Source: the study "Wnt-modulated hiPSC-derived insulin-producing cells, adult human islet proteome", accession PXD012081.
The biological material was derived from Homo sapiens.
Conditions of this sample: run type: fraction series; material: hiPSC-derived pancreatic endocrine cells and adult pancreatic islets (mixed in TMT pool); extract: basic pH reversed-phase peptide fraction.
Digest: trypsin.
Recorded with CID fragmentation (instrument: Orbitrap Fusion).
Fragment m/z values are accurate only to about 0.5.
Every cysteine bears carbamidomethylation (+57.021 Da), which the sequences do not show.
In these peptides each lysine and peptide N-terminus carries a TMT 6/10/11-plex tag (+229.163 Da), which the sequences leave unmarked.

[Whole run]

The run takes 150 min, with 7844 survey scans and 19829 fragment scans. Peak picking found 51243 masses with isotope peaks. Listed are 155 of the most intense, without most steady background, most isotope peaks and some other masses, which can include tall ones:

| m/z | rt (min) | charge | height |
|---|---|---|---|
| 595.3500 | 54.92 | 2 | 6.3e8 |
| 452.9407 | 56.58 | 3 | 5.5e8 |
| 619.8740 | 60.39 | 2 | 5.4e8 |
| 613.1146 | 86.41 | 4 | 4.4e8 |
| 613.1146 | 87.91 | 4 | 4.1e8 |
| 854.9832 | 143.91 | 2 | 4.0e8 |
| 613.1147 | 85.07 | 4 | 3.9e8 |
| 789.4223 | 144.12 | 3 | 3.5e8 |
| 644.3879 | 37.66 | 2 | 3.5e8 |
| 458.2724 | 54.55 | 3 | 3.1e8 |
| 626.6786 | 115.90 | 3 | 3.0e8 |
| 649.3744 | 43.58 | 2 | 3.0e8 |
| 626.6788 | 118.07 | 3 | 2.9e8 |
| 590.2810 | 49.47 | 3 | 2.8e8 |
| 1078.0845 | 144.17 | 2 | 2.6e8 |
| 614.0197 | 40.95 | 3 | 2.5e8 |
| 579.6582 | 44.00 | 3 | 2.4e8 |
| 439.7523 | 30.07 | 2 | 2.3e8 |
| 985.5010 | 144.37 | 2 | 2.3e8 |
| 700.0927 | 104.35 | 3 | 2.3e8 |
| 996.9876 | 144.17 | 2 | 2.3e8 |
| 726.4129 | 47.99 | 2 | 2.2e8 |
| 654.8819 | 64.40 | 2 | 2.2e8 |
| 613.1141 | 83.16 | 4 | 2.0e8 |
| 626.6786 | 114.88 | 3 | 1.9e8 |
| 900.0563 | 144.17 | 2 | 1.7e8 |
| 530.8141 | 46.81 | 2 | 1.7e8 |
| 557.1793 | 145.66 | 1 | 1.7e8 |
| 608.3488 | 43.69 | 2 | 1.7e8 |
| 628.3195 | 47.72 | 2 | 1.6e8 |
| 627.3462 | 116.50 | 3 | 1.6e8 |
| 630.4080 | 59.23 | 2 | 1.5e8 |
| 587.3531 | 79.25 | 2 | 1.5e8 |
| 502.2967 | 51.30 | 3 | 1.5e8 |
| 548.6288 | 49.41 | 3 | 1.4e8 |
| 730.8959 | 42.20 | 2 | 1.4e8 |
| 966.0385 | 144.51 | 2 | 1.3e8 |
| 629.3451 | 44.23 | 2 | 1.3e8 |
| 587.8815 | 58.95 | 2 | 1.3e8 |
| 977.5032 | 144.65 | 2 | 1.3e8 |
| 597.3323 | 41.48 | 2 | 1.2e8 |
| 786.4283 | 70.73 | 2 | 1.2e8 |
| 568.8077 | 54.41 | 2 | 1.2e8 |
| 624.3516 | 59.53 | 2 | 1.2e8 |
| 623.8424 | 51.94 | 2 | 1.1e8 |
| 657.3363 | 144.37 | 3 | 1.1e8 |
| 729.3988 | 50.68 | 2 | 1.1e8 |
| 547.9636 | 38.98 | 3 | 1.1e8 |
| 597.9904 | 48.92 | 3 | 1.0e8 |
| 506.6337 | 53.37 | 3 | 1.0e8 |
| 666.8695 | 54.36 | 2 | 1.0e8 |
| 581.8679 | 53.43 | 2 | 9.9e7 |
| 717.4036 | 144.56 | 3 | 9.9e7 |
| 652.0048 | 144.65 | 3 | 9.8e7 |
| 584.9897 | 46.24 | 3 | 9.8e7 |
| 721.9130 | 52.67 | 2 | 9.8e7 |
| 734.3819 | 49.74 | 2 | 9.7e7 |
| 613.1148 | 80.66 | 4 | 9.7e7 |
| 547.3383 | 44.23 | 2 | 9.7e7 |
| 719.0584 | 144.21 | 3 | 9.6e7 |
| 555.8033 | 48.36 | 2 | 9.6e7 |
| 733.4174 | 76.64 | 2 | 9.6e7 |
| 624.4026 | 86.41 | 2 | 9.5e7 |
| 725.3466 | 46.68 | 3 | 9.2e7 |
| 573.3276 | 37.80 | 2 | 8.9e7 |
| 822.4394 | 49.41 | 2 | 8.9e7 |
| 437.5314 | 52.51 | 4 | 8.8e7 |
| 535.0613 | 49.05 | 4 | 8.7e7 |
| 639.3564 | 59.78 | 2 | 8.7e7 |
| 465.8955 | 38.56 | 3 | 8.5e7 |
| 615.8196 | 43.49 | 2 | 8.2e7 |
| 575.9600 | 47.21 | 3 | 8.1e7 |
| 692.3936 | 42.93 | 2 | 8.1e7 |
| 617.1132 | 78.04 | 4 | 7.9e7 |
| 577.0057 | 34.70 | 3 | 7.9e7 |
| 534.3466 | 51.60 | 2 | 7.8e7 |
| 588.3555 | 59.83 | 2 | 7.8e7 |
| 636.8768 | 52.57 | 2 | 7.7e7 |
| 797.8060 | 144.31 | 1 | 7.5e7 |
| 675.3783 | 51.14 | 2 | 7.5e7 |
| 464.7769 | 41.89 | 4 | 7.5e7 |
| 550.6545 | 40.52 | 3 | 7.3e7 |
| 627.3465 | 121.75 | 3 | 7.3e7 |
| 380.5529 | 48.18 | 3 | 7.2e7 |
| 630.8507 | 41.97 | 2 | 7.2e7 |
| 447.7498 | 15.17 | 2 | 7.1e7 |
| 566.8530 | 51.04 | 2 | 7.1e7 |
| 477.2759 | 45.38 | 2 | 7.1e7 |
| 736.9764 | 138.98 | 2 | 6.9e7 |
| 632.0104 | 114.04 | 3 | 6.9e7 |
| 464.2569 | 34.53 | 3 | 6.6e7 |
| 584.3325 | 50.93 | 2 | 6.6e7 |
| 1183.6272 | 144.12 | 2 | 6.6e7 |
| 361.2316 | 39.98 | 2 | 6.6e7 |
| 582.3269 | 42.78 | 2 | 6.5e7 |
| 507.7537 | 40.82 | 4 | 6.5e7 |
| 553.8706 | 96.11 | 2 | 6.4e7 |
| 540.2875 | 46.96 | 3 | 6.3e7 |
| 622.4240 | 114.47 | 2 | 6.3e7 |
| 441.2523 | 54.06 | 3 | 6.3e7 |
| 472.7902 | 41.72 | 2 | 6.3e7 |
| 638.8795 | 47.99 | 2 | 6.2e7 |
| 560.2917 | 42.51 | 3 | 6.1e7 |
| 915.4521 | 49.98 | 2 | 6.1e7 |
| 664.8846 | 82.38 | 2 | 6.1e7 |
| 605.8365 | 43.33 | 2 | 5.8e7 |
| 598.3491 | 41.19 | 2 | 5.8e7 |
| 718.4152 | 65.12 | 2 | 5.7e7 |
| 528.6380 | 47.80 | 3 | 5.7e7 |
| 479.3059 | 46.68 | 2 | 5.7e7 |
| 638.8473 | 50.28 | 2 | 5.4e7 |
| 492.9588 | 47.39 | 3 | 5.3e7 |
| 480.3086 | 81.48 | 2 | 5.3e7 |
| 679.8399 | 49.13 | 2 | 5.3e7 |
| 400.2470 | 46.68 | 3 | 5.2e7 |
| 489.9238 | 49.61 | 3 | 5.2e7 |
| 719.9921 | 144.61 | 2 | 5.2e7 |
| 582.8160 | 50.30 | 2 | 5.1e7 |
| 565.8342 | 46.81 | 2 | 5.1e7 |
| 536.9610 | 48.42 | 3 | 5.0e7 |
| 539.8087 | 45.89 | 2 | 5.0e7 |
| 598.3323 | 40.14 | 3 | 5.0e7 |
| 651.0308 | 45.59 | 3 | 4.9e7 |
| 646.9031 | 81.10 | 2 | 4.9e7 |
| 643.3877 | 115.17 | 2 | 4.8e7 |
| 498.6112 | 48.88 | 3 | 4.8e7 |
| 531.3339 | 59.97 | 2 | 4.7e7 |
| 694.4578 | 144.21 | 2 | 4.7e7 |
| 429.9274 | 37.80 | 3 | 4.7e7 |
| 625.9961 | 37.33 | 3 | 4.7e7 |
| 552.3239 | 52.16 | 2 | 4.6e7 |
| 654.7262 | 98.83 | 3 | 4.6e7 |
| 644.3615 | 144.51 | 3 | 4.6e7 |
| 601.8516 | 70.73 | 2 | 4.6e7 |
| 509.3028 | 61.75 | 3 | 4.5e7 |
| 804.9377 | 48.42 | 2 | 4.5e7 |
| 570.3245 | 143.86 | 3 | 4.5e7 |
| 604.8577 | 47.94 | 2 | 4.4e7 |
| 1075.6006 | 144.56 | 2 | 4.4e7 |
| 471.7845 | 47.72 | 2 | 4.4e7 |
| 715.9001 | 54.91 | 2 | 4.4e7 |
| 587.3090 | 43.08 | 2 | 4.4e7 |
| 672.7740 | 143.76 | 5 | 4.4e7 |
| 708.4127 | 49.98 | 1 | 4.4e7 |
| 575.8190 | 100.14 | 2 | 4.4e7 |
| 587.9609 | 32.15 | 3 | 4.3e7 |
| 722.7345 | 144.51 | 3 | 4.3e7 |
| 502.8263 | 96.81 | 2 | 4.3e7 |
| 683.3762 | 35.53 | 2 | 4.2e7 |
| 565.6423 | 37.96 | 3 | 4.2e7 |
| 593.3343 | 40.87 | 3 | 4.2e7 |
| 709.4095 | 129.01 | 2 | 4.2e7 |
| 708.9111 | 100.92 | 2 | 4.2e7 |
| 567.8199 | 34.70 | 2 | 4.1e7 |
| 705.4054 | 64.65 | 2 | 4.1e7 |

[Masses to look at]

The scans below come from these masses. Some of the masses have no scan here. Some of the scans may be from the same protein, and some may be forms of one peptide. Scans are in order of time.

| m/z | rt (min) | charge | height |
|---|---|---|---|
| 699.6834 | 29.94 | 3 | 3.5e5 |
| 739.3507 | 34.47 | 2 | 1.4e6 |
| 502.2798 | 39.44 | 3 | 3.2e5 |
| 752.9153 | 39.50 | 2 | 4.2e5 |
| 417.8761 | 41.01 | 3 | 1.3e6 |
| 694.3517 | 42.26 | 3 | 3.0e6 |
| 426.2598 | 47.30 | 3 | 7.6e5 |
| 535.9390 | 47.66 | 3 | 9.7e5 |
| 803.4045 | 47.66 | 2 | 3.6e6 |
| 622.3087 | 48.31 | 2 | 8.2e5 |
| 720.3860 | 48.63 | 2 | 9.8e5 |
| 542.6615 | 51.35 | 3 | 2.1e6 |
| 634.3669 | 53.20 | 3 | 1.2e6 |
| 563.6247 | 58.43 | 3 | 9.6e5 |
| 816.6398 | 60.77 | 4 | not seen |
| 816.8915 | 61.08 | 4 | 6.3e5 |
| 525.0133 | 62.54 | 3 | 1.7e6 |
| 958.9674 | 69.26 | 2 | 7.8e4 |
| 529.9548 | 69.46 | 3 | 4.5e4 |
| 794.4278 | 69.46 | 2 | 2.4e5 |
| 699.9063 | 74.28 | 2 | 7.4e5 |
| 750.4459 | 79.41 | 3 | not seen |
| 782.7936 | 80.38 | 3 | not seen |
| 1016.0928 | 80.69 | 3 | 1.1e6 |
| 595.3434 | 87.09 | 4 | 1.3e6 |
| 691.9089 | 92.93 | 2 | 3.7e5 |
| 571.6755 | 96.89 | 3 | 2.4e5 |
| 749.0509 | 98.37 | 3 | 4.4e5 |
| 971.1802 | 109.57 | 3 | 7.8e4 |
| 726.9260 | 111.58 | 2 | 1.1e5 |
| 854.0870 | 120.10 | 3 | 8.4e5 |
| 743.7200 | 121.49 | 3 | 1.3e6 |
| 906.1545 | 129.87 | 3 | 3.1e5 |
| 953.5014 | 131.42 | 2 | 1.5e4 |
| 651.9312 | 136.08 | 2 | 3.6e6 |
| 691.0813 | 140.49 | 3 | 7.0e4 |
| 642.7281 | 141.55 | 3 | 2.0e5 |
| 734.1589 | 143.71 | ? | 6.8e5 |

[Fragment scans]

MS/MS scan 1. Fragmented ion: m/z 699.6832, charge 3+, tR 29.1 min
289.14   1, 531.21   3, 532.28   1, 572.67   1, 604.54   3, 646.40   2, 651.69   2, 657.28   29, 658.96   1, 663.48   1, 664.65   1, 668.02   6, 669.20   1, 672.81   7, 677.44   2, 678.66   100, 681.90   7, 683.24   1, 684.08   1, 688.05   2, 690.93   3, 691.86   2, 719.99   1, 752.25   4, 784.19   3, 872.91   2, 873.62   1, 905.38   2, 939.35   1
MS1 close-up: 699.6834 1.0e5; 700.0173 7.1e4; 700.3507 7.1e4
Sequences that fit:
1) M(+15.99)KSEEQPM(+15.99)DLENR | 90%
Source protein: Remodeling and spacing factor 1 (RSF1, Q96T23)
Peak identities: 531.21 [y4]; 604.54 [b6^2]; 784.19 [b9^2]; 532.28 [y4 13C]

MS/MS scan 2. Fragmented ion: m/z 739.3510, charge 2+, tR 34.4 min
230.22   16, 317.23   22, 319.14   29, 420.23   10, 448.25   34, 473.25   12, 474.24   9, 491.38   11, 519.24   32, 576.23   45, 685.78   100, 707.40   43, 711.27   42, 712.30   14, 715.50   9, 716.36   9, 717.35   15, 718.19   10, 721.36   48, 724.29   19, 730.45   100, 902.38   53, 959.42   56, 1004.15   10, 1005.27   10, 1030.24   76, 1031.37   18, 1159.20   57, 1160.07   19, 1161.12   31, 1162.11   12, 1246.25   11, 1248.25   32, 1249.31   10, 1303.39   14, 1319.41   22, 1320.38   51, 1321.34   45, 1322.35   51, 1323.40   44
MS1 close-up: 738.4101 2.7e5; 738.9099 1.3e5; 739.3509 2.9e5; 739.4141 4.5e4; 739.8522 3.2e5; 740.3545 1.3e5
Sequences that fit:
1) SMAGYYQESGR | 99%
Source protein: ATP-dependent DNA helicase Q5 (RECQL5, O94762)
Peak identities: 319.14 [y3]; 902.38 [y7]; 959.42 [y8]; 1030.24 [y9]; 317.23 [b1]; 519.24 [b3]; 420.23 [a2]; 491.38 [a3]; 448.25 [b2 or y4]; 576.23 [y5 or b4]; 730.45 [prec-18^2]; 1031.37 [y9 13C]

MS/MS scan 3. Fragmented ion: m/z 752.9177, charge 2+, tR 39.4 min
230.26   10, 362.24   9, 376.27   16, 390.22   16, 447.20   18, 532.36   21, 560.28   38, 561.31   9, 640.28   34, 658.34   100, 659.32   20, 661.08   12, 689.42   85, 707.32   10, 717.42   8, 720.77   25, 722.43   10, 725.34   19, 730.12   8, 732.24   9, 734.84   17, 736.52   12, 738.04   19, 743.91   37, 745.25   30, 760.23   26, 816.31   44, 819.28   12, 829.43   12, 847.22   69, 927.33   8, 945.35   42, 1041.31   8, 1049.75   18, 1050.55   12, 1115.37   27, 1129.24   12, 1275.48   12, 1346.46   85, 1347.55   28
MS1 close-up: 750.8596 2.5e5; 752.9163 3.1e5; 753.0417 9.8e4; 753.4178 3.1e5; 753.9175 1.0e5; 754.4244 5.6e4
Sequences that fit:
1) CGIEASPGQK | 90%
Source protein: Rab effector Noc2 (RPH3AL, Q9UNE2)
Peak identities: 376.27 [y1]; 658.34 [y4]; 745.25 [y5]; 816.31 [y6]; 945.35 [y7]; 1115.37 [y9]; 390.22 [b1]; 447.20 [b2]; 560.28 [b3]; 689.42 [b4]; 760.23 [b5]; 847.22 [b6]; 1129.24 [b9]; 640.28 [y4-18]; 1041.31 [y8-17]; 829.43 [b6-18]; 362.24 [a1]; 532.36 [a3]; 661.08 [a4]; 732.24 [a5]; 819.28 [a6]; 927.33 [y7-18 or b7-17]; 743.91 [prec-18^2]; 659.32 [y4 13C]

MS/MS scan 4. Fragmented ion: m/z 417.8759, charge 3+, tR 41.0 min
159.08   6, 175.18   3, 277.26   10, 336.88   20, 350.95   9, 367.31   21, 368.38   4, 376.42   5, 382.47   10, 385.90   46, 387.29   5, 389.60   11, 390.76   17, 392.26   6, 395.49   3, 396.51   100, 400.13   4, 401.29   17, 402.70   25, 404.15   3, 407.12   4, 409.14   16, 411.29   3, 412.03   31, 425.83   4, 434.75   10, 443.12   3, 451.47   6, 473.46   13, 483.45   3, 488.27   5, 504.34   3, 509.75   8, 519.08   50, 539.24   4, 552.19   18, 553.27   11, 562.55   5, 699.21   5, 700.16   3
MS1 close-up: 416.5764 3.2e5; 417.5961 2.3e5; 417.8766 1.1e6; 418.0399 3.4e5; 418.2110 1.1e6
Sequences that fit:
1) HWFTM(+15.99)ER | 99%
Source protein: V-type proton ATPase subunit S1 (ATP6AP1, Q15904)
Peak identities: 175.18 [y1]; 552.19 [y4]; 699.21 [y5]; 443.12 [y6^2]; 367.31 [b1]; 350.95 [b3^2]; 401.29 [b4^2]; 539.24 [b6^2]; 412.03 [prec-18^3]; 159.08 [immonium W]; 368.38 [b1 13C]

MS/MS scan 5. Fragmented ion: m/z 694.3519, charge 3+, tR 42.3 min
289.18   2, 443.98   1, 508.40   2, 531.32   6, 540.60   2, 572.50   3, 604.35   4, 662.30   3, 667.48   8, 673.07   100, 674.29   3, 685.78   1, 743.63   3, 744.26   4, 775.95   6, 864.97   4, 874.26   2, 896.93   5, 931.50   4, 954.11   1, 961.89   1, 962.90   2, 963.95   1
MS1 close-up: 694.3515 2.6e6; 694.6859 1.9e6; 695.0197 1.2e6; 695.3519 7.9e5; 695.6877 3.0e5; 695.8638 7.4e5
Compared with scan 1, this peptide measures about 15.99 Da lighter. Recurring here: that scan's b6^2 and y4. Shifted by that mass, divided by the ion's charge: scan 1's b9^2 to 775.95.
Sequences that fit:
1) M(+15.99)KSEEQPMDLENR | 90%
Source protein: Remodeling and spacing factor 1 (RSF1, Q96T23)
Peak identities: 289.18 [y2]; 531.32 [y4]; 874.26 [y7]; 604.35 [b6^2]; 775.95 [b9^2]; 896.93 [b11^2]

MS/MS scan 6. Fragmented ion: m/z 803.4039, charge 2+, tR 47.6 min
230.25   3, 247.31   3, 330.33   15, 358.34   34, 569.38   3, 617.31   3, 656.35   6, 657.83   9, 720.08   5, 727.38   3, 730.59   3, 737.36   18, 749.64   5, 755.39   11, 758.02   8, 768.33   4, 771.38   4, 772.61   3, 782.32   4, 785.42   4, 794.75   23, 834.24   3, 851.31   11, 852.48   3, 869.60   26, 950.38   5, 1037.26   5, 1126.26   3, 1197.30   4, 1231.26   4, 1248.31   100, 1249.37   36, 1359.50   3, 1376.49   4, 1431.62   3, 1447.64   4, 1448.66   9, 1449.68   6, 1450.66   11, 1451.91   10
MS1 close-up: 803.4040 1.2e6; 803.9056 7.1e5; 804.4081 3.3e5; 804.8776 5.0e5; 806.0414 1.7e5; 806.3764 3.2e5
Sequences that fit:
1) QPNSVNPCAFSR | 99%
Source protein: Low-density lipoprotein receptor-related protein 2 (LRP2, P98164)
Peak identities: 851.31 [y7]; 950.38 [y8]; 1037.26 [y9]; 1248.31 [y11]; 358.34 [b1]; 569.38 [b3]; 656.35 [b4]; 755.39 [b5]; 869.60 [b6]; 1431.62 [b11]; 834.24 [y7-17]; 330.33 [a1]; 727.38 [a5]; 737.36 [y6 or b5-18]; 1249.37 [y11 13C]

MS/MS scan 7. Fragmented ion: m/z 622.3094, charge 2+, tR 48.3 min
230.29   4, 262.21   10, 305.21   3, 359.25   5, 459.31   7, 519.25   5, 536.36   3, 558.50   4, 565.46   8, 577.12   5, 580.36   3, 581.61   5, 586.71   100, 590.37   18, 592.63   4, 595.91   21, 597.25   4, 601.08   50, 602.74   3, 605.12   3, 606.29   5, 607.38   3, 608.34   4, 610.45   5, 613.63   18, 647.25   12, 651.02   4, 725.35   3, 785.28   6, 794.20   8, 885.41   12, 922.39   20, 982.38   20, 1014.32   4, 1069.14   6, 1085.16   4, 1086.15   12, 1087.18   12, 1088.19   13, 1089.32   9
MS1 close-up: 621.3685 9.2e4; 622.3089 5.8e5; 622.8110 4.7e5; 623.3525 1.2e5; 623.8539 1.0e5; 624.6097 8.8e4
Sequences that fit:
1) ECQFQFR | 99%
Source protein: Protein Wnt-6 (WNT6, Q9Y6F9) (or a close relative)
Peak identities: 597.25 [y4]; 725.35 [y5]; 885.41 [y6]; 359.25 [b1]; 519.25 [b2]; 647.25 [b3]; 794.20 [b4]; 922.39 [b5]; 305.21 [y2-17]; 580.36 [y4-17]

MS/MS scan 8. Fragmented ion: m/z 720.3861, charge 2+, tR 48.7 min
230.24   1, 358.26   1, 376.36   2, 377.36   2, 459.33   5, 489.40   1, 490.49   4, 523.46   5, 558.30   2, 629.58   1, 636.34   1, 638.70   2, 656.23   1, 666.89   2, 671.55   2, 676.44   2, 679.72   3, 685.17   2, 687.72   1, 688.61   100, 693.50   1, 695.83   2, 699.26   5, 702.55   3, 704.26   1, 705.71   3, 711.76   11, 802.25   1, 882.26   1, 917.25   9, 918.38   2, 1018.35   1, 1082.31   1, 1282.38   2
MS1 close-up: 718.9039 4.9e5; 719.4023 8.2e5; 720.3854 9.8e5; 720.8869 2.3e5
Sequences that fit:
1) QAEIMDM(+15.99)K | 99%
Source protein: Charged multivesicular body protein 2a (CHMP2A, O43633)
Peak identities: 376.36 [y1]; 523.46 [y2]; 558.30 [b3]; 917.25 [b6]; 711.76 [prec-18^2]; 918.38 [b6 13C]

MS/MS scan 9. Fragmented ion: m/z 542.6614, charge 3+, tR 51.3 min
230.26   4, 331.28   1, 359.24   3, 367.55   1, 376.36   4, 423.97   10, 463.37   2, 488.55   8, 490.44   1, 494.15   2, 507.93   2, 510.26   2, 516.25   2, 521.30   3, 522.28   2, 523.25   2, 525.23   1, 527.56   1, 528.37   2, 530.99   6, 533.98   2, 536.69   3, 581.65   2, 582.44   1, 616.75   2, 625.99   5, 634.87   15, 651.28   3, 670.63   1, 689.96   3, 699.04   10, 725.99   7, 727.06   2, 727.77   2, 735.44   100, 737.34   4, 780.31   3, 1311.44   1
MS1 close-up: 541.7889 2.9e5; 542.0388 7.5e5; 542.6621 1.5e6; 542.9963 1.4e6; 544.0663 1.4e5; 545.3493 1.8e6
Sequences that fit:
1) EYEELKK | 99%
Source protein: GDP-fucose protein O-fucosyltransferase 2 (POFUT2, Q9Y2G5)
Peak identities: 376.36 [y1]; 423.97 [y3^2]; 488.55 [y4^2]; 634.87 [y6^2]; 359.24 [b1]; 651.28 [b3]; 780.31 [b4]; 616.75 [b6-18^2]; 536.69 [prec-18^3]

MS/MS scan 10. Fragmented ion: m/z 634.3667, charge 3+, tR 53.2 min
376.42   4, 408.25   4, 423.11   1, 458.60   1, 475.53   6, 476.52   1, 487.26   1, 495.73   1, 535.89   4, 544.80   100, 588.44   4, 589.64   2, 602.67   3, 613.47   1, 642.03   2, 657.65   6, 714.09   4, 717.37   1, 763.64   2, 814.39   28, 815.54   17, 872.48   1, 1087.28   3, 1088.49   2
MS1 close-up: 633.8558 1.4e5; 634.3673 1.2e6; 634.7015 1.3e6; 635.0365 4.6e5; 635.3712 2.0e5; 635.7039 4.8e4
Sequences that fit:
1) RGSLSNAGDPEIVK | 99%
Source protein: Nardilysin (NRDC, O43847)
Peak identities: 376.42 [y1]; 475.53 [y2]; 588.44 [y3]; 814.39 [y5]; 657.65 [b11^2]; 714.09 [b12^2]; 763.64 [b13^2]; 476.52 [y2 13C]; 589.64 [y3 13C]; 815.54 [y5 13C]

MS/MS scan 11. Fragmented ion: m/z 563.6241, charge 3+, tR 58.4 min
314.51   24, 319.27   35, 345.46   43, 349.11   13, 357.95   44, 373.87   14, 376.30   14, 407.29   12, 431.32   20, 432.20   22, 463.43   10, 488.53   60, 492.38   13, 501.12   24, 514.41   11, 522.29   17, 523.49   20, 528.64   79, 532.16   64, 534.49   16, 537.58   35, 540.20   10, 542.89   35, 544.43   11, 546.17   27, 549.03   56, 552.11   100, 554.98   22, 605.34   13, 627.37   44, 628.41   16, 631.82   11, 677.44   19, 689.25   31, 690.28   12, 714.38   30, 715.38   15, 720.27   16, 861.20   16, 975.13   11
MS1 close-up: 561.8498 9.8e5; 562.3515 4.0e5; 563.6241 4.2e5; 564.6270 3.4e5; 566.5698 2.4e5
Sequences that fit:
1) GIQVSNN(+0.98)GPCLGSR | 35%
Source protein: Long-chain-fatty-acid--CoA ligase 1 (ACSL1, P33121), if the peptide is right
Peak identities: 319.27 [y3]; 432.20 [y4]; 689.25 [y6]; 373.87 [y7^2]; 861.20 [y8]; 431.32 [y8^2]; 488.53 [y9^2]; 532.16 [y10^2]; 627.37 [b4]; 549.03 [b9^2]; 463.43 [b7-18^2]; 540.20 [b9-18^2]; 714.38 [b5 or b12^2]; 628.41 [b4 13C]; 690.28 [y6 13C]

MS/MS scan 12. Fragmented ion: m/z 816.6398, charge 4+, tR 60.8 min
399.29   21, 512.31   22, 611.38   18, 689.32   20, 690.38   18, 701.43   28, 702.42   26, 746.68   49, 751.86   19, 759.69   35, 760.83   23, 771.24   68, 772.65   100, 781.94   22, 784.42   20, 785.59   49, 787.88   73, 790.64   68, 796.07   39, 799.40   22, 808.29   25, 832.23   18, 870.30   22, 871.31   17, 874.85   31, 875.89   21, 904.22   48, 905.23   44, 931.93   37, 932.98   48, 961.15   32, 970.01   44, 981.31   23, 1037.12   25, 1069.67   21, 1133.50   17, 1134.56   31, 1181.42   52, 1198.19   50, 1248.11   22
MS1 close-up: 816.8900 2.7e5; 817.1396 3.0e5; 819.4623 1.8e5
Sequences that fit:
1) QPYATNPCKDNN(+0.98)GGCEQVCVLSHR | 65%
2) QPYATNPCKDN(+0.98)NGGCEQVCVLSHR | 15%
3) QPYATN(+0.98)PCKDNNGGCEQVCVLSHR | 15%
The site of the modification is ambiguous.
Source protein: Low-density lipoprotein receptor-related protein 2 (LRP2, P98164)
Peak identities for the first candidate: 399.29 [y3]; 512.31 [y4]; 611.38 [y5]; 771.24 [y6]; 870.30 [y7]; 701.43 [y12^2]; 689.32 [b4]; 904.22 [b6]; 759.69 [b9^2]; 874.85 [b11^2]; 931.93 [b12^2]; 981.31 [y8-17]; 1133.50 [b16^2 or a8]

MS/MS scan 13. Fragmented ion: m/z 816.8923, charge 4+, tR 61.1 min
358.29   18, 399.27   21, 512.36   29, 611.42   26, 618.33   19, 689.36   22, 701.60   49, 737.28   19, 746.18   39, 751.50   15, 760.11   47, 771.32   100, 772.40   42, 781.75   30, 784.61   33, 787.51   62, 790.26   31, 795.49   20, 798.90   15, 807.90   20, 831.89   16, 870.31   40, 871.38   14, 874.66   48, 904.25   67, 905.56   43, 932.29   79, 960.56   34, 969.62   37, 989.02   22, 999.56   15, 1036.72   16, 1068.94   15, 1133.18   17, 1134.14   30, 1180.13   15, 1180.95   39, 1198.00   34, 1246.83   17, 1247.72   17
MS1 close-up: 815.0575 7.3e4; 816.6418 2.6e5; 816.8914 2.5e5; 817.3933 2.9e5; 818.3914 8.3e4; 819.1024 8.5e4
Sequences that fit:
1) QPYATNPCKDNN(+0.98)GGCEQVCVLSHR as its M+1 isotope | 65%
2) QPYATN(+0.98)PCKDNNGGCEQVCVLSHR as its M+1 isotope | 20%
3) QPYATNPCKDN(+0.98)NGGCEQVCVLSHR as its M+1 isotope | 5%
Source protein: Low-density lipoprotein receptor-related protein 2 (LRP2, P98164)
Peak identities for the first candidate: 399.27 [y3]; 512.36 [y4]; 611.42 [y5]; 771.32 [y6]; 870.31 [y7]; 701.60 [y12^2]; 1180.95 [y18^2]; 787.51 [y18^3]; 969.62 [y23^3]; 358.29 [b1]; 618.33 [b3]; 689.36 [b4]; 790.26 [b5]; 904.25 [b6]; 760.11 [b9^2]; 874.66 [b11^2]; 932.29 [b12^2]; 960.56 [b13^2]; 989.02 [b14^2]; 1068.94 [b15^2]; 1198.00 [b17^2]; 1246.83 [b18^2]; 772.40 [y6 13C]; 871.38 [y7 13C]

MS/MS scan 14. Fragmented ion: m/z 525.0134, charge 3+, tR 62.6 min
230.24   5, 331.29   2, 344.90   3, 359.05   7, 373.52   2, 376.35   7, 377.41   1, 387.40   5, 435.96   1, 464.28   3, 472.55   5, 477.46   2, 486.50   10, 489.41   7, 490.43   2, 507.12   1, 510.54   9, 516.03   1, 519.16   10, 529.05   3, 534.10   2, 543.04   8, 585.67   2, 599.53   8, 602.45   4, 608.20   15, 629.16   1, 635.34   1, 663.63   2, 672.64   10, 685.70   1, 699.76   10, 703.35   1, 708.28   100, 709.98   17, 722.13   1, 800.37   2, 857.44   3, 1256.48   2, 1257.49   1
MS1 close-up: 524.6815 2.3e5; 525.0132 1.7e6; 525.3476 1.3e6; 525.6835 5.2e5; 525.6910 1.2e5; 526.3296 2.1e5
Sequences that fit:
1) EKGPTLLK | 99%
Source protein: Ribosome-binding protein 1 (RRBP1, Q9P2E9)
Peak identities: 376.35 [y1]; 489.41 [y2]; 602.45 [y3]; 703.35 [y4]; 800.37 [y5]; 857.44 [y6]; 608.20 [y7^2]; 387.40 [b3^2]; 486.50 [b5^2]; 543.04 [b6^2]; 477.46 [b5-18^2]; 331.29 [a1]; 519.16 [prec-18^3]; 377.41 [y1 13C]; 490.43 [y2 13C]

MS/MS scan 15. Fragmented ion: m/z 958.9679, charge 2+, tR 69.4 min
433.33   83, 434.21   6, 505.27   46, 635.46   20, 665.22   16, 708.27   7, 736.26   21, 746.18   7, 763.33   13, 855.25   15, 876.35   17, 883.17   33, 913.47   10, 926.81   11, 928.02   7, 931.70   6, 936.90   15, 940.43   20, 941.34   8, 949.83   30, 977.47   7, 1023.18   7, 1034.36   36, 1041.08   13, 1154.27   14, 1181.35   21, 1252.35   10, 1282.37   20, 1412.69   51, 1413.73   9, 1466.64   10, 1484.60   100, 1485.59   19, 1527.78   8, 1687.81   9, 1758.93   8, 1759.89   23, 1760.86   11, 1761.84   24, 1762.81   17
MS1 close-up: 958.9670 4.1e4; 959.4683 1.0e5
Sequences that fit:
1) CDCAFGTLQSDGK | 99%
Source protein: Low-density lipoprotein receptor-related protein 2 (LRP2, P98164)
Peak identities: 433.33 [y2]; 635.46 [y4]; 763.33 [y5]; 876.35 [y6]; 977.47 [y7]; 1034.36 [y8]; 1181.35 [y9]; 1252.35 [y10]; 1412.69 [y11]; 1527.78 [y12]; 505.27 [b2]; 665.22 [b3]; 736.26 [b4]; 883.17 [b5]; 940.43 [b6]; 1154.27 [b8]; 1282.37 [b9]; 1484.60 [b11]; 746.18 [y5-17]; 1023.18 [b7-18]; 1466.64 [b11-18]; 708.27 [a4]; 855.25 [a5]; 949.83 [prec-18^2]; 434.21 [y2 13C]; 941.34 [b6 13C]; 1413.73 [y11 13C]; 1485.59 [b11 13C]

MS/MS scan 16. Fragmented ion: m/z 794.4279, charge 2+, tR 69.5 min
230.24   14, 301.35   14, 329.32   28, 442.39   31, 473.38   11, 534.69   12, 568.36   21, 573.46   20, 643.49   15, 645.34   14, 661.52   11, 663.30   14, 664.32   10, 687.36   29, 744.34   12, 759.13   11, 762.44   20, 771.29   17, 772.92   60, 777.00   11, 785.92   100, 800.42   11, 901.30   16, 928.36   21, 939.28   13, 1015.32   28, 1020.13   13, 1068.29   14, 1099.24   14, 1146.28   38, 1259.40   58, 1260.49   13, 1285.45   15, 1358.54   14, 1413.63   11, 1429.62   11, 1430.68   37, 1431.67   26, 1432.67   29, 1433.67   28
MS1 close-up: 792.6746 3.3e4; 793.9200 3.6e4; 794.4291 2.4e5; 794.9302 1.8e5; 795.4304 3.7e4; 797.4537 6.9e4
Sequences that fit:
1) VLMNLQNNEAGR | 99%
Source protein: Protein Wnt-5b (WNT5B, Q9H1J7)
Peak identities: 901.30 [y8]; 1015.32 [y9]; 1146.28 [y10]; 1259.40 [y11]; 329.32 [b1]; 442.39 [b2]; 687.36 [b4]; 800.42 [b5]; 928.36 [b6]; 1285.45 [b9]; 1413.63 [b11]; 771.29 [y7-17]; 573.46 [b3 or y10^2]; 1260.49 [y11 13C]

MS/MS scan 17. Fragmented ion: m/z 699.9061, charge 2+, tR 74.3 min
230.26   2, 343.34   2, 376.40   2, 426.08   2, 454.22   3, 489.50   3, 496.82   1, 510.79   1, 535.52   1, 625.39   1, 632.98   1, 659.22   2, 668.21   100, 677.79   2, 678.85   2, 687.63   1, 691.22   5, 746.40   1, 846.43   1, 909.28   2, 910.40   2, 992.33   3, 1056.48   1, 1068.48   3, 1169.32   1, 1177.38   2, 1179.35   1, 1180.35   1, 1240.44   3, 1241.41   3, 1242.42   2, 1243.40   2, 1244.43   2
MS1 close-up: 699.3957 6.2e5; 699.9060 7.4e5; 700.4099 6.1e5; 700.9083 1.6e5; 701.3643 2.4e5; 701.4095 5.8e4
Sequences that fit:
1) LM(+15.99)YQELK | 90%
Source protein: 5'-3' exonuclease PLD3 (PLD3, Q8IV08)
Peak identities: 489.50 [y2]; 910.40 [b5]; 691.22 [prec-18^2]

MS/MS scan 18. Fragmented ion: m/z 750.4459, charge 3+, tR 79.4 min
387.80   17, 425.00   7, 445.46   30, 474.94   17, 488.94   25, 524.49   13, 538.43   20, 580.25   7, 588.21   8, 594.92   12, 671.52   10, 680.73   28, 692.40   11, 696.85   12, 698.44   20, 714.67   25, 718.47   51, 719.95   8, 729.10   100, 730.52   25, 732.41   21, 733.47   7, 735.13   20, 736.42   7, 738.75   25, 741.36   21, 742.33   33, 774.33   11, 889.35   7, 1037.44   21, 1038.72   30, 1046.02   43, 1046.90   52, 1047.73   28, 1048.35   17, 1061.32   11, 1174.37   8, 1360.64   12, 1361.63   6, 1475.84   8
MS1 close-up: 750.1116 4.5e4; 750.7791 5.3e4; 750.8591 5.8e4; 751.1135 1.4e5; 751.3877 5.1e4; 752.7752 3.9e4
Sequences that fit:
1) KFNQVLGDDEKLR | 99%
Source protein: Sister chromatid cohesion protein PDS5 homolog A (PDS5A, Q29RF7)
Peak identities: 774.33 [y4]; 387.80 [y4^2]; 889.35 [y5]; 445.46 [y5^2]; 588.21 [y8^2]; 425.00 [b3^2]; 488.94 [b4^2]; 538.43 [b5^2]; 594.92 [b6^2]; 1360.64 [b8]; 680.73 [b8^2]; 1475.84 [b9]; 738.75 [b9^2]; 692.40 [y10-18^2 or b12^3]; 1361.63 [b8 13C]

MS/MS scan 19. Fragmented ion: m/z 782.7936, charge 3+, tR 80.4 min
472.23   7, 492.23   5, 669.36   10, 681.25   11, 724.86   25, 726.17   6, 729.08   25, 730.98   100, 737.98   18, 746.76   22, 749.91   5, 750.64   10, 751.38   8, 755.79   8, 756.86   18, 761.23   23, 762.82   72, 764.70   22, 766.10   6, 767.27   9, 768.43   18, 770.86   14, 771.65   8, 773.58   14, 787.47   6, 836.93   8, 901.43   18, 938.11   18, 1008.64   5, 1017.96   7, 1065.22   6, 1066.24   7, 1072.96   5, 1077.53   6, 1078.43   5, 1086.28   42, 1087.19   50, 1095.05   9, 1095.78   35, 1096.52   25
Sequences that fit:
1) NQPGKYSQLVVETIRR | 99%
Source protein: Histone H1.10 (H1-10, Q92522)
Peak identities: 773.58 [y6]; 938.11 [y14^2]; 472.23 [b2]; 492.23 [b5^2]; 681.25 [b8^2]; 737.98 [b9^2]; 787.47 [b10^2]; 836.93 [b11^2]; 901.43 [b12^2]; 1008.64 [b14^2]; 1086.28 [b15^2]; 724.86 [b15^3]; 729.08 [b9-18^2]

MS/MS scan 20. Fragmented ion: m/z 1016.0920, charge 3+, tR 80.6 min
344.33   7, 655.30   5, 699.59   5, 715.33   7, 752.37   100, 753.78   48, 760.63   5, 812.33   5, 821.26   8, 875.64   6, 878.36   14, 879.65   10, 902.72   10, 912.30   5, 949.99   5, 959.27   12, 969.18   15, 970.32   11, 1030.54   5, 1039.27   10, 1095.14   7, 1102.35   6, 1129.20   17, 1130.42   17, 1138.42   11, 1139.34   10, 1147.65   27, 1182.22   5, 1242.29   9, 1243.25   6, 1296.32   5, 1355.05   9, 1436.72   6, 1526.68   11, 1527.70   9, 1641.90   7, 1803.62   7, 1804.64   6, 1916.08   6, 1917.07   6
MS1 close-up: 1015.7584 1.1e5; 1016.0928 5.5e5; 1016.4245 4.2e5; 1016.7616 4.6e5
Sequences that fit: unknown

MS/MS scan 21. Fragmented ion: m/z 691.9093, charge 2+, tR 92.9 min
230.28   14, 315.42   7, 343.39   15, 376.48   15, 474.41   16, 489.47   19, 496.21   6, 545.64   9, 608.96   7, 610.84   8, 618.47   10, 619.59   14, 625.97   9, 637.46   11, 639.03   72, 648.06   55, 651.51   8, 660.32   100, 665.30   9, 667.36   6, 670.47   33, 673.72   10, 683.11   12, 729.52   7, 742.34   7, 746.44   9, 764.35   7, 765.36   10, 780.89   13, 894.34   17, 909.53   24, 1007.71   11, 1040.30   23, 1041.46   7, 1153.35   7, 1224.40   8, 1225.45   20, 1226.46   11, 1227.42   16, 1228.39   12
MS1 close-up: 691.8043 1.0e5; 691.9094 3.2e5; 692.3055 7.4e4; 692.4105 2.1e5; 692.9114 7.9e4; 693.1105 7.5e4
Sequences that fit:
1) LMYQELK | 99%
Source protein: 5'-3' exonuclease PLD3 (PLD3, Q8IV08)
Peak identities: 376.48 [y1]; 489.47 [y2]; 618.47 [y3]; 746.44 [y4]; 909.53 [y5]; 343.39 [b1]; 474.41 [b2]; 637.46 [b3]; 765.36 [b4]; 894.34 [b5]; 1007.71 [b6]; 729.52 [y4-17]; 619.59 [b3-18]; 315.42 [a1]; 683.11 [prec-18^2]

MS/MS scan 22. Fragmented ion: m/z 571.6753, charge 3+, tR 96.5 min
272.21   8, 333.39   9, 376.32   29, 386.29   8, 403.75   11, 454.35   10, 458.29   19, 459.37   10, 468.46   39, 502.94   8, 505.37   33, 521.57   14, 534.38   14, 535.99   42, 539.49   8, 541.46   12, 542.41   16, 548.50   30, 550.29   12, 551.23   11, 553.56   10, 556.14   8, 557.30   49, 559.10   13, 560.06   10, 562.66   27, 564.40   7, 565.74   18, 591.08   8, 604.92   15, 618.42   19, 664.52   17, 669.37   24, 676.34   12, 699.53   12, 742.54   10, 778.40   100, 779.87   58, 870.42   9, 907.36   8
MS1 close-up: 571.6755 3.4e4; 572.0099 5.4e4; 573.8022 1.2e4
Sequences that fit:
1) RPPILECLEK | 99%
Source protein: Remodeling and spacing factor 1 (RSF1, Q96T23)
Peak identities: 376.32 [y1]; 505.37 [y2]; 618.42 [y3]; 778.40 [y4]; 907.36 [y5]; 454.35 [y5^2]; 664.52 [y9^2]; 386.29 [b1]; 403.75 [b5^2]; 468.46 [b6^2]; 548.50 [b7^2]; 604.92 [b8^2]; 669.37 [b9^2]; 539.49 [b7-18^2]; 565.74 [prec-18^3]

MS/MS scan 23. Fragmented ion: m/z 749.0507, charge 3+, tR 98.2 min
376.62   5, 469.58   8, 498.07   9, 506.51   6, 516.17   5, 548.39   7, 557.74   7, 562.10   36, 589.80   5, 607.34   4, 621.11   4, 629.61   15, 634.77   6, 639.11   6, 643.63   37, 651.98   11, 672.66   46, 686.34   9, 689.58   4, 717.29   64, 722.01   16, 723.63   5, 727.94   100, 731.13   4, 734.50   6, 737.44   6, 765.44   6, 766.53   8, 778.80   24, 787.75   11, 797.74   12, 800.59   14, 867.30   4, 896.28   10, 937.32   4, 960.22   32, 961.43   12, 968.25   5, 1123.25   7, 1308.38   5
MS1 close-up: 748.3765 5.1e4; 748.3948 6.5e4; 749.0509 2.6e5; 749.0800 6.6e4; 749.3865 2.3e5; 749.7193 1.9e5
Sequences that fit:
1) TLLDQHGQYPIWM(+15.99)NQR | 90%
Source protein: Protein LLP homolog (LLPH, Q9BRT6)
Peak identities: 723.63 [y11^2]; 787.75 [y12^2]; 672.66 [b4]; 800.59 [b5]; 469.58 [b6^2]; 498.07 [b7^2]; 562.10 [b8^2]; 643.63 [b9^2]

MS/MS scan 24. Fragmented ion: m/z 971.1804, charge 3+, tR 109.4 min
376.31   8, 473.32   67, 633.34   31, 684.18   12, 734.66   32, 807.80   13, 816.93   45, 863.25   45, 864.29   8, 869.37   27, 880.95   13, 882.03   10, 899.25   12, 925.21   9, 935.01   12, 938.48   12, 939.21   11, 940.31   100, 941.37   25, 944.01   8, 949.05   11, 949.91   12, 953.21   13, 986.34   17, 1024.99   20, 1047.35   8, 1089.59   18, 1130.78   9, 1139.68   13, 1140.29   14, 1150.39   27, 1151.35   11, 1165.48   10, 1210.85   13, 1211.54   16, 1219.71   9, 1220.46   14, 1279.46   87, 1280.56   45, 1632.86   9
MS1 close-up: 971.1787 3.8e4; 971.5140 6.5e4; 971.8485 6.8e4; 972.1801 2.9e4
Sequences that fit:
1) LAAAQGQAPLEPTQDGSAIETCPK | 90%
Source protein: Elongation factor-like GTPase 1 (EFL1, Q7Z2Z2)
Peak identities: 376.31 [y1]; 473.32 [y2]; 633.34 [y3]; 863.25 [y5]; 1047.35 [y7]; 1632.86 [y13]; 816.93 [y13^2]; 986.34 [y16^2]; 684.18 [b5]; 869.37 [b7]; 940.31 [b8]; 1150.39 [b10]; 1279.46 [b11]; 1024.99 [b19^2]; 1089.59 [b20^2]; 1140.29 [b21^2]; 1220.46 [b22^2]; 807.80 [y13-18^2]; 1210.85 [b22-18^2]; 864.29 [y5 13C]; 941.37 [b8 13C]; 1151.35 [b10 13C]; 1280.56 [b11 13C]

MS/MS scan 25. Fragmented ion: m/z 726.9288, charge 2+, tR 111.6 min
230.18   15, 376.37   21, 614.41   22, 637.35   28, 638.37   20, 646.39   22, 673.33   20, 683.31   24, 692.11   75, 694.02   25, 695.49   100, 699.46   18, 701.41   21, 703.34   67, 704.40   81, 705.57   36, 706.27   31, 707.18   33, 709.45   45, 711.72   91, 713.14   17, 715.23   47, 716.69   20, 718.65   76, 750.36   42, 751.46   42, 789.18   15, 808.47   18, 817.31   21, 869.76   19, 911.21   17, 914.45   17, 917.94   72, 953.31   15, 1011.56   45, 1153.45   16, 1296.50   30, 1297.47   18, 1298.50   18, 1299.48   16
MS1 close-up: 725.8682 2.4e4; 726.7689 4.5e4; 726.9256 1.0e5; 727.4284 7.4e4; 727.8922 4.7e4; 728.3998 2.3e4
Sequences that fit:
1) ASLSDIGFGK | 90%
Source protein: Cyclin-dependent kinase 18 (CDK18, Q07002)
Peak identities: 376.37 [y1]; 637.35 [y4]; 750.36 [y5]; 703.34 [b5]

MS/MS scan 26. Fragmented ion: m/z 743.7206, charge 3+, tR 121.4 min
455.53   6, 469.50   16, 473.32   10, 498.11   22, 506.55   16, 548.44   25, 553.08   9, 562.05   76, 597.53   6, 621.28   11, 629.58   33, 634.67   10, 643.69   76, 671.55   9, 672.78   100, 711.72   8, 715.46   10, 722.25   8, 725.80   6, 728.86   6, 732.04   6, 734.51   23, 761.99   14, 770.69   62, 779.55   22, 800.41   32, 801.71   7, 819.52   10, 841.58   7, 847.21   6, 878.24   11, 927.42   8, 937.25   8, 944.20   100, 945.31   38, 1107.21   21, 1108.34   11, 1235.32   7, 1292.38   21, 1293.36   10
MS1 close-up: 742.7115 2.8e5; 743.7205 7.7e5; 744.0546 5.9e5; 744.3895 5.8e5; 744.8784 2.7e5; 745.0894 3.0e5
Relative to scan 23, this peptide measures about 15.99 Da lighter. The peaks in common include scan 23's b5, b6^2, b7^2, b8^2 and b9^2. Shifted by that mass, divided by the ion's charge: that scan's y11^2 to 715.46, y12^2 to 779.55.
Sequences that fit:
1) TLLDQHGQYPIWMNQR | 99%
Source protein: Protein LLP homolog (LLPH, Q9BRT6)
Peak identities: 548.44 [y4]; 734.51 [y5]; 847.21 [y6]; 944.20 [y7]; 1235.32 [y9]; 1292.38 [y10]; 715.46 [y11^2]; 779.55 [y12^2]; 800.41 [b5]; 937.25 [b6]; 469.50 [b6^2]; 498.11 [b7^2]; 562.05 [b8^2]; 643.69 [b9^2]; 841.58 [b12^2]; 927.42 [y7-17]; 945.31 [y7 13C]; 1293.36 [y10 13C]

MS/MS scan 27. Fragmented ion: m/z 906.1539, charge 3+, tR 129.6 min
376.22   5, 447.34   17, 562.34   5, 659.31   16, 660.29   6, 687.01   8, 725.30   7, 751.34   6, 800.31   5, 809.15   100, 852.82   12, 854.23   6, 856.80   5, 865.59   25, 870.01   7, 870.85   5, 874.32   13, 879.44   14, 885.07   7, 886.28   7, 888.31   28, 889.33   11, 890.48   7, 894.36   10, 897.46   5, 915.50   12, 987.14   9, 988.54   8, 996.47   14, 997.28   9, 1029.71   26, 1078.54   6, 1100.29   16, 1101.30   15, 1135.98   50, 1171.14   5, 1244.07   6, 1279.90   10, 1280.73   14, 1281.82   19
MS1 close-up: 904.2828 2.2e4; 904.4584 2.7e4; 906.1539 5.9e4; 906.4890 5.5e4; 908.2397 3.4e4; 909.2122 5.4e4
Sequences that fit:
1) WQDNIKEEDIVYYDAK | 99%
Source protein: Voltage-dependent calcium channel subunit alpha-2/delta-2 (CACNA2D2, Q9NY47)
Peak identities: 376.22 [y1]; 447.34 [y2]; 562.34 [y3]; 725.30 [y4]; 888.31 [y5]; 1100.29 [y7]; 1029.71 [y13^2]; 659.31 [b3]; 751.34 [b8^2]; 809.15 [b9^2]; 865.59 [b10^2]; 996.47 [b12^2]; 1135.98 [b14^2]; 1171.14 [b15^2]; 687.01 [b7^2 or y13^3]; 660.29 [b3 13C]; 889.33 [y5 13C]

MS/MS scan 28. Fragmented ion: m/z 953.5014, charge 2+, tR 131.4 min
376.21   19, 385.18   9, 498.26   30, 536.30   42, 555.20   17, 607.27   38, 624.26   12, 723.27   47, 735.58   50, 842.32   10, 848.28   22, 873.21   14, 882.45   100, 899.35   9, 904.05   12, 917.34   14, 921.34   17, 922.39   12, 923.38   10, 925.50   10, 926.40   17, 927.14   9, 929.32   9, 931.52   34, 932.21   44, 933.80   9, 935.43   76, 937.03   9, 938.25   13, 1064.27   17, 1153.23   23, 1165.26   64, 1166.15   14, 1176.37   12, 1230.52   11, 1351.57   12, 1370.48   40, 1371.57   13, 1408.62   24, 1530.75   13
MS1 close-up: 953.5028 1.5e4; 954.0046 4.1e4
Sequences that fit:
1) HQDM(+15.99)FQDLNRK | 55%
Peak identities: 376.21 [y1]; 1530.75 [b10]

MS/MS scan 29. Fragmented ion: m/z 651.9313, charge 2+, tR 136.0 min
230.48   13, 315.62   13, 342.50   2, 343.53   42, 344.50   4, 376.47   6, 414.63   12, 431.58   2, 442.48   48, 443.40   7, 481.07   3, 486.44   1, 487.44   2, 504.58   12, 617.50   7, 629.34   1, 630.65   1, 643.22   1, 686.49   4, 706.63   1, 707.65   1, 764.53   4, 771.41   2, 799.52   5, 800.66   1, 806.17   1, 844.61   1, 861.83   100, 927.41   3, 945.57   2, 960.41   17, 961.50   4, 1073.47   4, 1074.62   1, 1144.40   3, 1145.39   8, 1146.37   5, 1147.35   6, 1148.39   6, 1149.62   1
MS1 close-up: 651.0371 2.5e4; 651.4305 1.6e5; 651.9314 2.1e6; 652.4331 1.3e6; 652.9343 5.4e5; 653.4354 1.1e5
Sequences that fit:
1) LVPFIQK | 50%
2) LVPFLQK | 50%
I/L variants: identical fragment masses.
Source protein: Endothelin receptor type B (EDNRB, P24530) (or a close relative)
Peak identities for the first candidate: 376.47 [y1]; 504.58 [y2]; 617.50 [y3]; 764.53 [y4]; 861.83 [y5]; 431.58 [y5^2]; 960.41 [y6]; 481.07 [y6^2]; 343.53 [b1]; 442.48 [b2]; 686.49 [b4]; 799.52 [b5]; 487.44 [y2-17]; 315.62 [a1]; 414.63 [a2]; 443.40 [b2 13C]; 800.66 [b5 13C]; 961.50 [y6 13C]

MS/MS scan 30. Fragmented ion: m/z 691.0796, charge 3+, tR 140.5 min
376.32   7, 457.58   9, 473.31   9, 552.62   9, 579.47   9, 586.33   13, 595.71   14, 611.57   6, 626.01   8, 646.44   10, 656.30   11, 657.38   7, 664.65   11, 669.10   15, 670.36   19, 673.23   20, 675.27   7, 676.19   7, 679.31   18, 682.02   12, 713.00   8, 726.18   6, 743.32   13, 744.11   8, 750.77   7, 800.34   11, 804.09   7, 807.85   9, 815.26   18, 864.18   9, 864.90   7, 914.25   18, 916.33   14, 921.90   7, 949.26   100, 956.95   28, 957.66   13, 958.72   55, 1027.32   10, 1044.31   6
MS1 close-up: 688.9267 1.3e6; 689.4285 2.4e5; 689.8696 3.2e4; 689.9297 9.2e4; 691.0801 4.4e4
Sequences that fit:
1) NLEASAVIQGLVKDR | 99%
Source protein: WD repeat-containing protein 75 (WDR75, Q8IWA0)
Peak identities: 916.33 [y6]; 1044.31 [y7]; 579.47 [y8^2]; 664.65 [y10^2]; 743.32 [y12^2]; 807.85 [y13^2]; 864.18 [y14^2]; 586.33 [b3]; 815.26 [b6]; 914.25 [b7]; 457.58 [b7^2]; 1027.32 [b8]; 713.00 [b12^2]; 949.26 [b14^2]; 726.18 [b5-18]

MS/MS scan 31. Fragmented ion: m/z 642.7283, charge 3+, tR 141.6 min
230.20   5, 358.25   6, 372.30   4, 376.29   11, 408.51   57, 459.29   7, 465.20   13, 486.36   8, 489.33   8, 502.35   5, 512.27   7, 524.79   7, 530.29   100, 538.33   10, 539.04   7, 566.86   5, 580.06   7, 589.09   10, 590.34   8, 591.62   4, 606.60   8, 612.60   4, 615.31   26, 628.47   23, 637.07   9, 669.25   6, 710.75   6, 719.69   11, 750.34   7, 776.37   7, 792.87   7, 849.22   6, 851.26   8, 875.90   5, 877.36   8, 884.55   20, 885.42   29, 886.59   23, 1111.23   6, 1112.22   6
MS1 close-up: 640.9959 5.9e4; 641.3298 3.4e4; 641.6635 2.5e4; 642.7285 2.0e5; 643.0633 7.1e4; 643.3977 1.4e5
Sequences that fit:
1) IKDLFTCTIK | 99%
Source protein: Cullin-associated NEDD8-dissociated protein 1 (CAND1, Q86VP6)
Peak identities: 376.29 [y1]; 489.33 [y2]; 590.34 [y3]; 750.34 [y4]; 792.87 [y9^2]; 408.51 [b3^2]; 465.20 [b4^2]; 538.33 [b5^2]; 589.09 [b6^2]; 719.69 [b8^2]; 776.37 [b9^2]; 358.25 [y1-18]; 530.29 [b5-17^2]

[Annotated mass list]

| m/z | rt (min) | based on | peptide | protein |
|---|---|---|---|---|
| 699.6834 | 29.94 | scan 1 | M(+15.99)KSEEQPM(+15.99)DLENR | RSF1 |
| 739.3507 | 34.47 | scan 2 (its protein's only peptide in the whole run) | SMAGYYQESGR | RECQL5 (rests on one peptide) |
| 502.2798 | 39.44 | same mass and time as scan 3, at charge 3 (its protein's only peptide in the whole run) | CGIEASPGQK | RPH3AL (rests on one peptide) |
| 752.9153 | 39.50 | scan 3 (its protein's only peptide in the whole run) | CGIEASPGQK | RPH3AL (rests on one peptide) |
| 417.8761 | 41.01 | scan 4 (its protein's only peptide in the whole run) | HWFTM(+15.99)ER | ATP6AP1 (rests on one peptide) |
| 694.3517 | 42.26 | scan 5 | M(+15.99)KSEEQPMDLENR | RSF1 |
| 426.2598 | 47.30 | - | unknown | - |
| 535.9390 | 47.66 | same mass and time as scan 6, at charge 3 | QPNSVNPCAFSR | LRP2 |
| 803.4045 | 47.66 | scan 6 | QPNSVNPCAFSR | LRP2 |
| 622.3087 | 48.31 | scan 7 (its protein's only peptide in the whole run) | ECQFQFR | WNT6 (or a close relative) (rests on one peptide) |
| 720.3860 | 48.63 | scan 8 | QAEIMDM(+15.99)K | CHMP2A |
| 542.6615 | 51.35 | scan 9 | EYEELKK | POFUT2 |
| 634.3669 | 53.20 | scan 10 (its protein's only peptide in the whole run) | RGSLSNAGDPEIVK | NRDC (rests on one peptide) |
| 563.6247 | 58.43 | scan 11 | GIQVSNN(+0.98)GPCLGSR (only a guess) | ACSL1, if the peptide is right |
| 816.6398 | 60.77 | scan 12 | QPYATNPCKDNN(+0.98)GGCEQVCVLSHR (site uncertain) | LRP2 |
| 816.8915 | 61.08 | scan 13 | QPYATNPCKDNN(+0.98)GGCEQVCVLSHR as its M+1 isotope (uncertain) | LRP2 |
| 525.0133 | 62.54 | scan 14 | EKGPTLLK | RRBP1 |
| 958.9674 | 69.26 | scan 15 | CDCAFGTLQSDGK | LRP2 |
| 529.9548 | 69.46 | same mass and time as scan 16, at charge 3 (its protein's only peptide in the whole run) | VLMNLQNNEAGR | WNT5B (rests on one peptide) |
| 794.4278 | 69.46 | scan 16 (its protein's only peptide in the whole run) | VLMNLQNNEAGR | WNT5B (rests on one peptide) |
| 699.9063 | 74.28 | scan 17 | LM(+15.99)YQELK | PLD3 |
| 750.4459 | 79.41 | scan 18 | KFNQVLGDDEKLR | PDS5A |
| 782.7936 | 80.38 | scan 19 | NQPGKYSQLVVETIRR | H1-10 |
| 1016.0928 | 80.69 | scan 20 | unknown | - |
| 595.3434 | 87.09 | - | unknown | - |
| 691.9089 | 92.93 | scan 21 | LMYQELK | PLD3 |
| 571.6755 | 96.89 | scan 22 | RPPILECLEK | RSF1 |
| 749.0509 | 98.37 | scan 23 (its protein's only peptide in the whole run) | TLLDQHGQYPIWM(+15.99)NQR | LLPH (rests on one peptide) |
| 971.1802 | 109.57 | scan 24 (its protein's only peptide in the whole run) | LAAAQGQAPLEPTQDGSAIETCPK | EFL1 (rests on one peptide) |
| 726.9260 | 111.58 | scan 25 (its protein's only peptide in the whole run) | ASLSDIGFGK | CDK18 (rests on one peptide) |
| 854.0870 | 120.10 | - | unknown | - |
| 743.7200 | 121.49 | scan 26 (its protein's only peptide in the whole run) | TLLDQHGQYPIWMNQR | LLPH (rests on one peptide) |
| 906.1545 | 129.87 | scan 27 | WQDNIKEEDIVYYDAK | CACNA2D2 |
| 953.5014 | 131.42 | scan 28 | HQDM(+15.99)FQDLNRK (uncertain) | - |
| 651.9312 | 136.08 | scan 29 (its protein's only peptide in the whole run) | LVPFIQK (I or L uncertain) | EDNRB (or a close relative) (rests on one peptide) |
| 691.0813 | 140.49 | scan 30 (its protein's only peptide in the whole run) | NLEASAVIQGLVKDR | WDR75 (rests on one peptide) |
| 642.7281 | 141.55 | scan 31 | IKDLFTCTIK | CAND1 |
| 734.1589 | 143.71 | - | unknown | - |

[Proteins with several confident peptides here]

- Scans 1, 5 and 22: 2 peptides of Remodeling and spacing factor 1 (RSF1, Q96T23). These scans cover residues 253-265 and 578-587 of its 1441 residues.
- Scans 6, 12, 13 and 15: 3 peptides of Low-density lipoprotein receptor-related protein 2 (LRP2, P98164). These scans cover residues 656-679, 1697-1708 and 2368-2380 of its 4655 residues.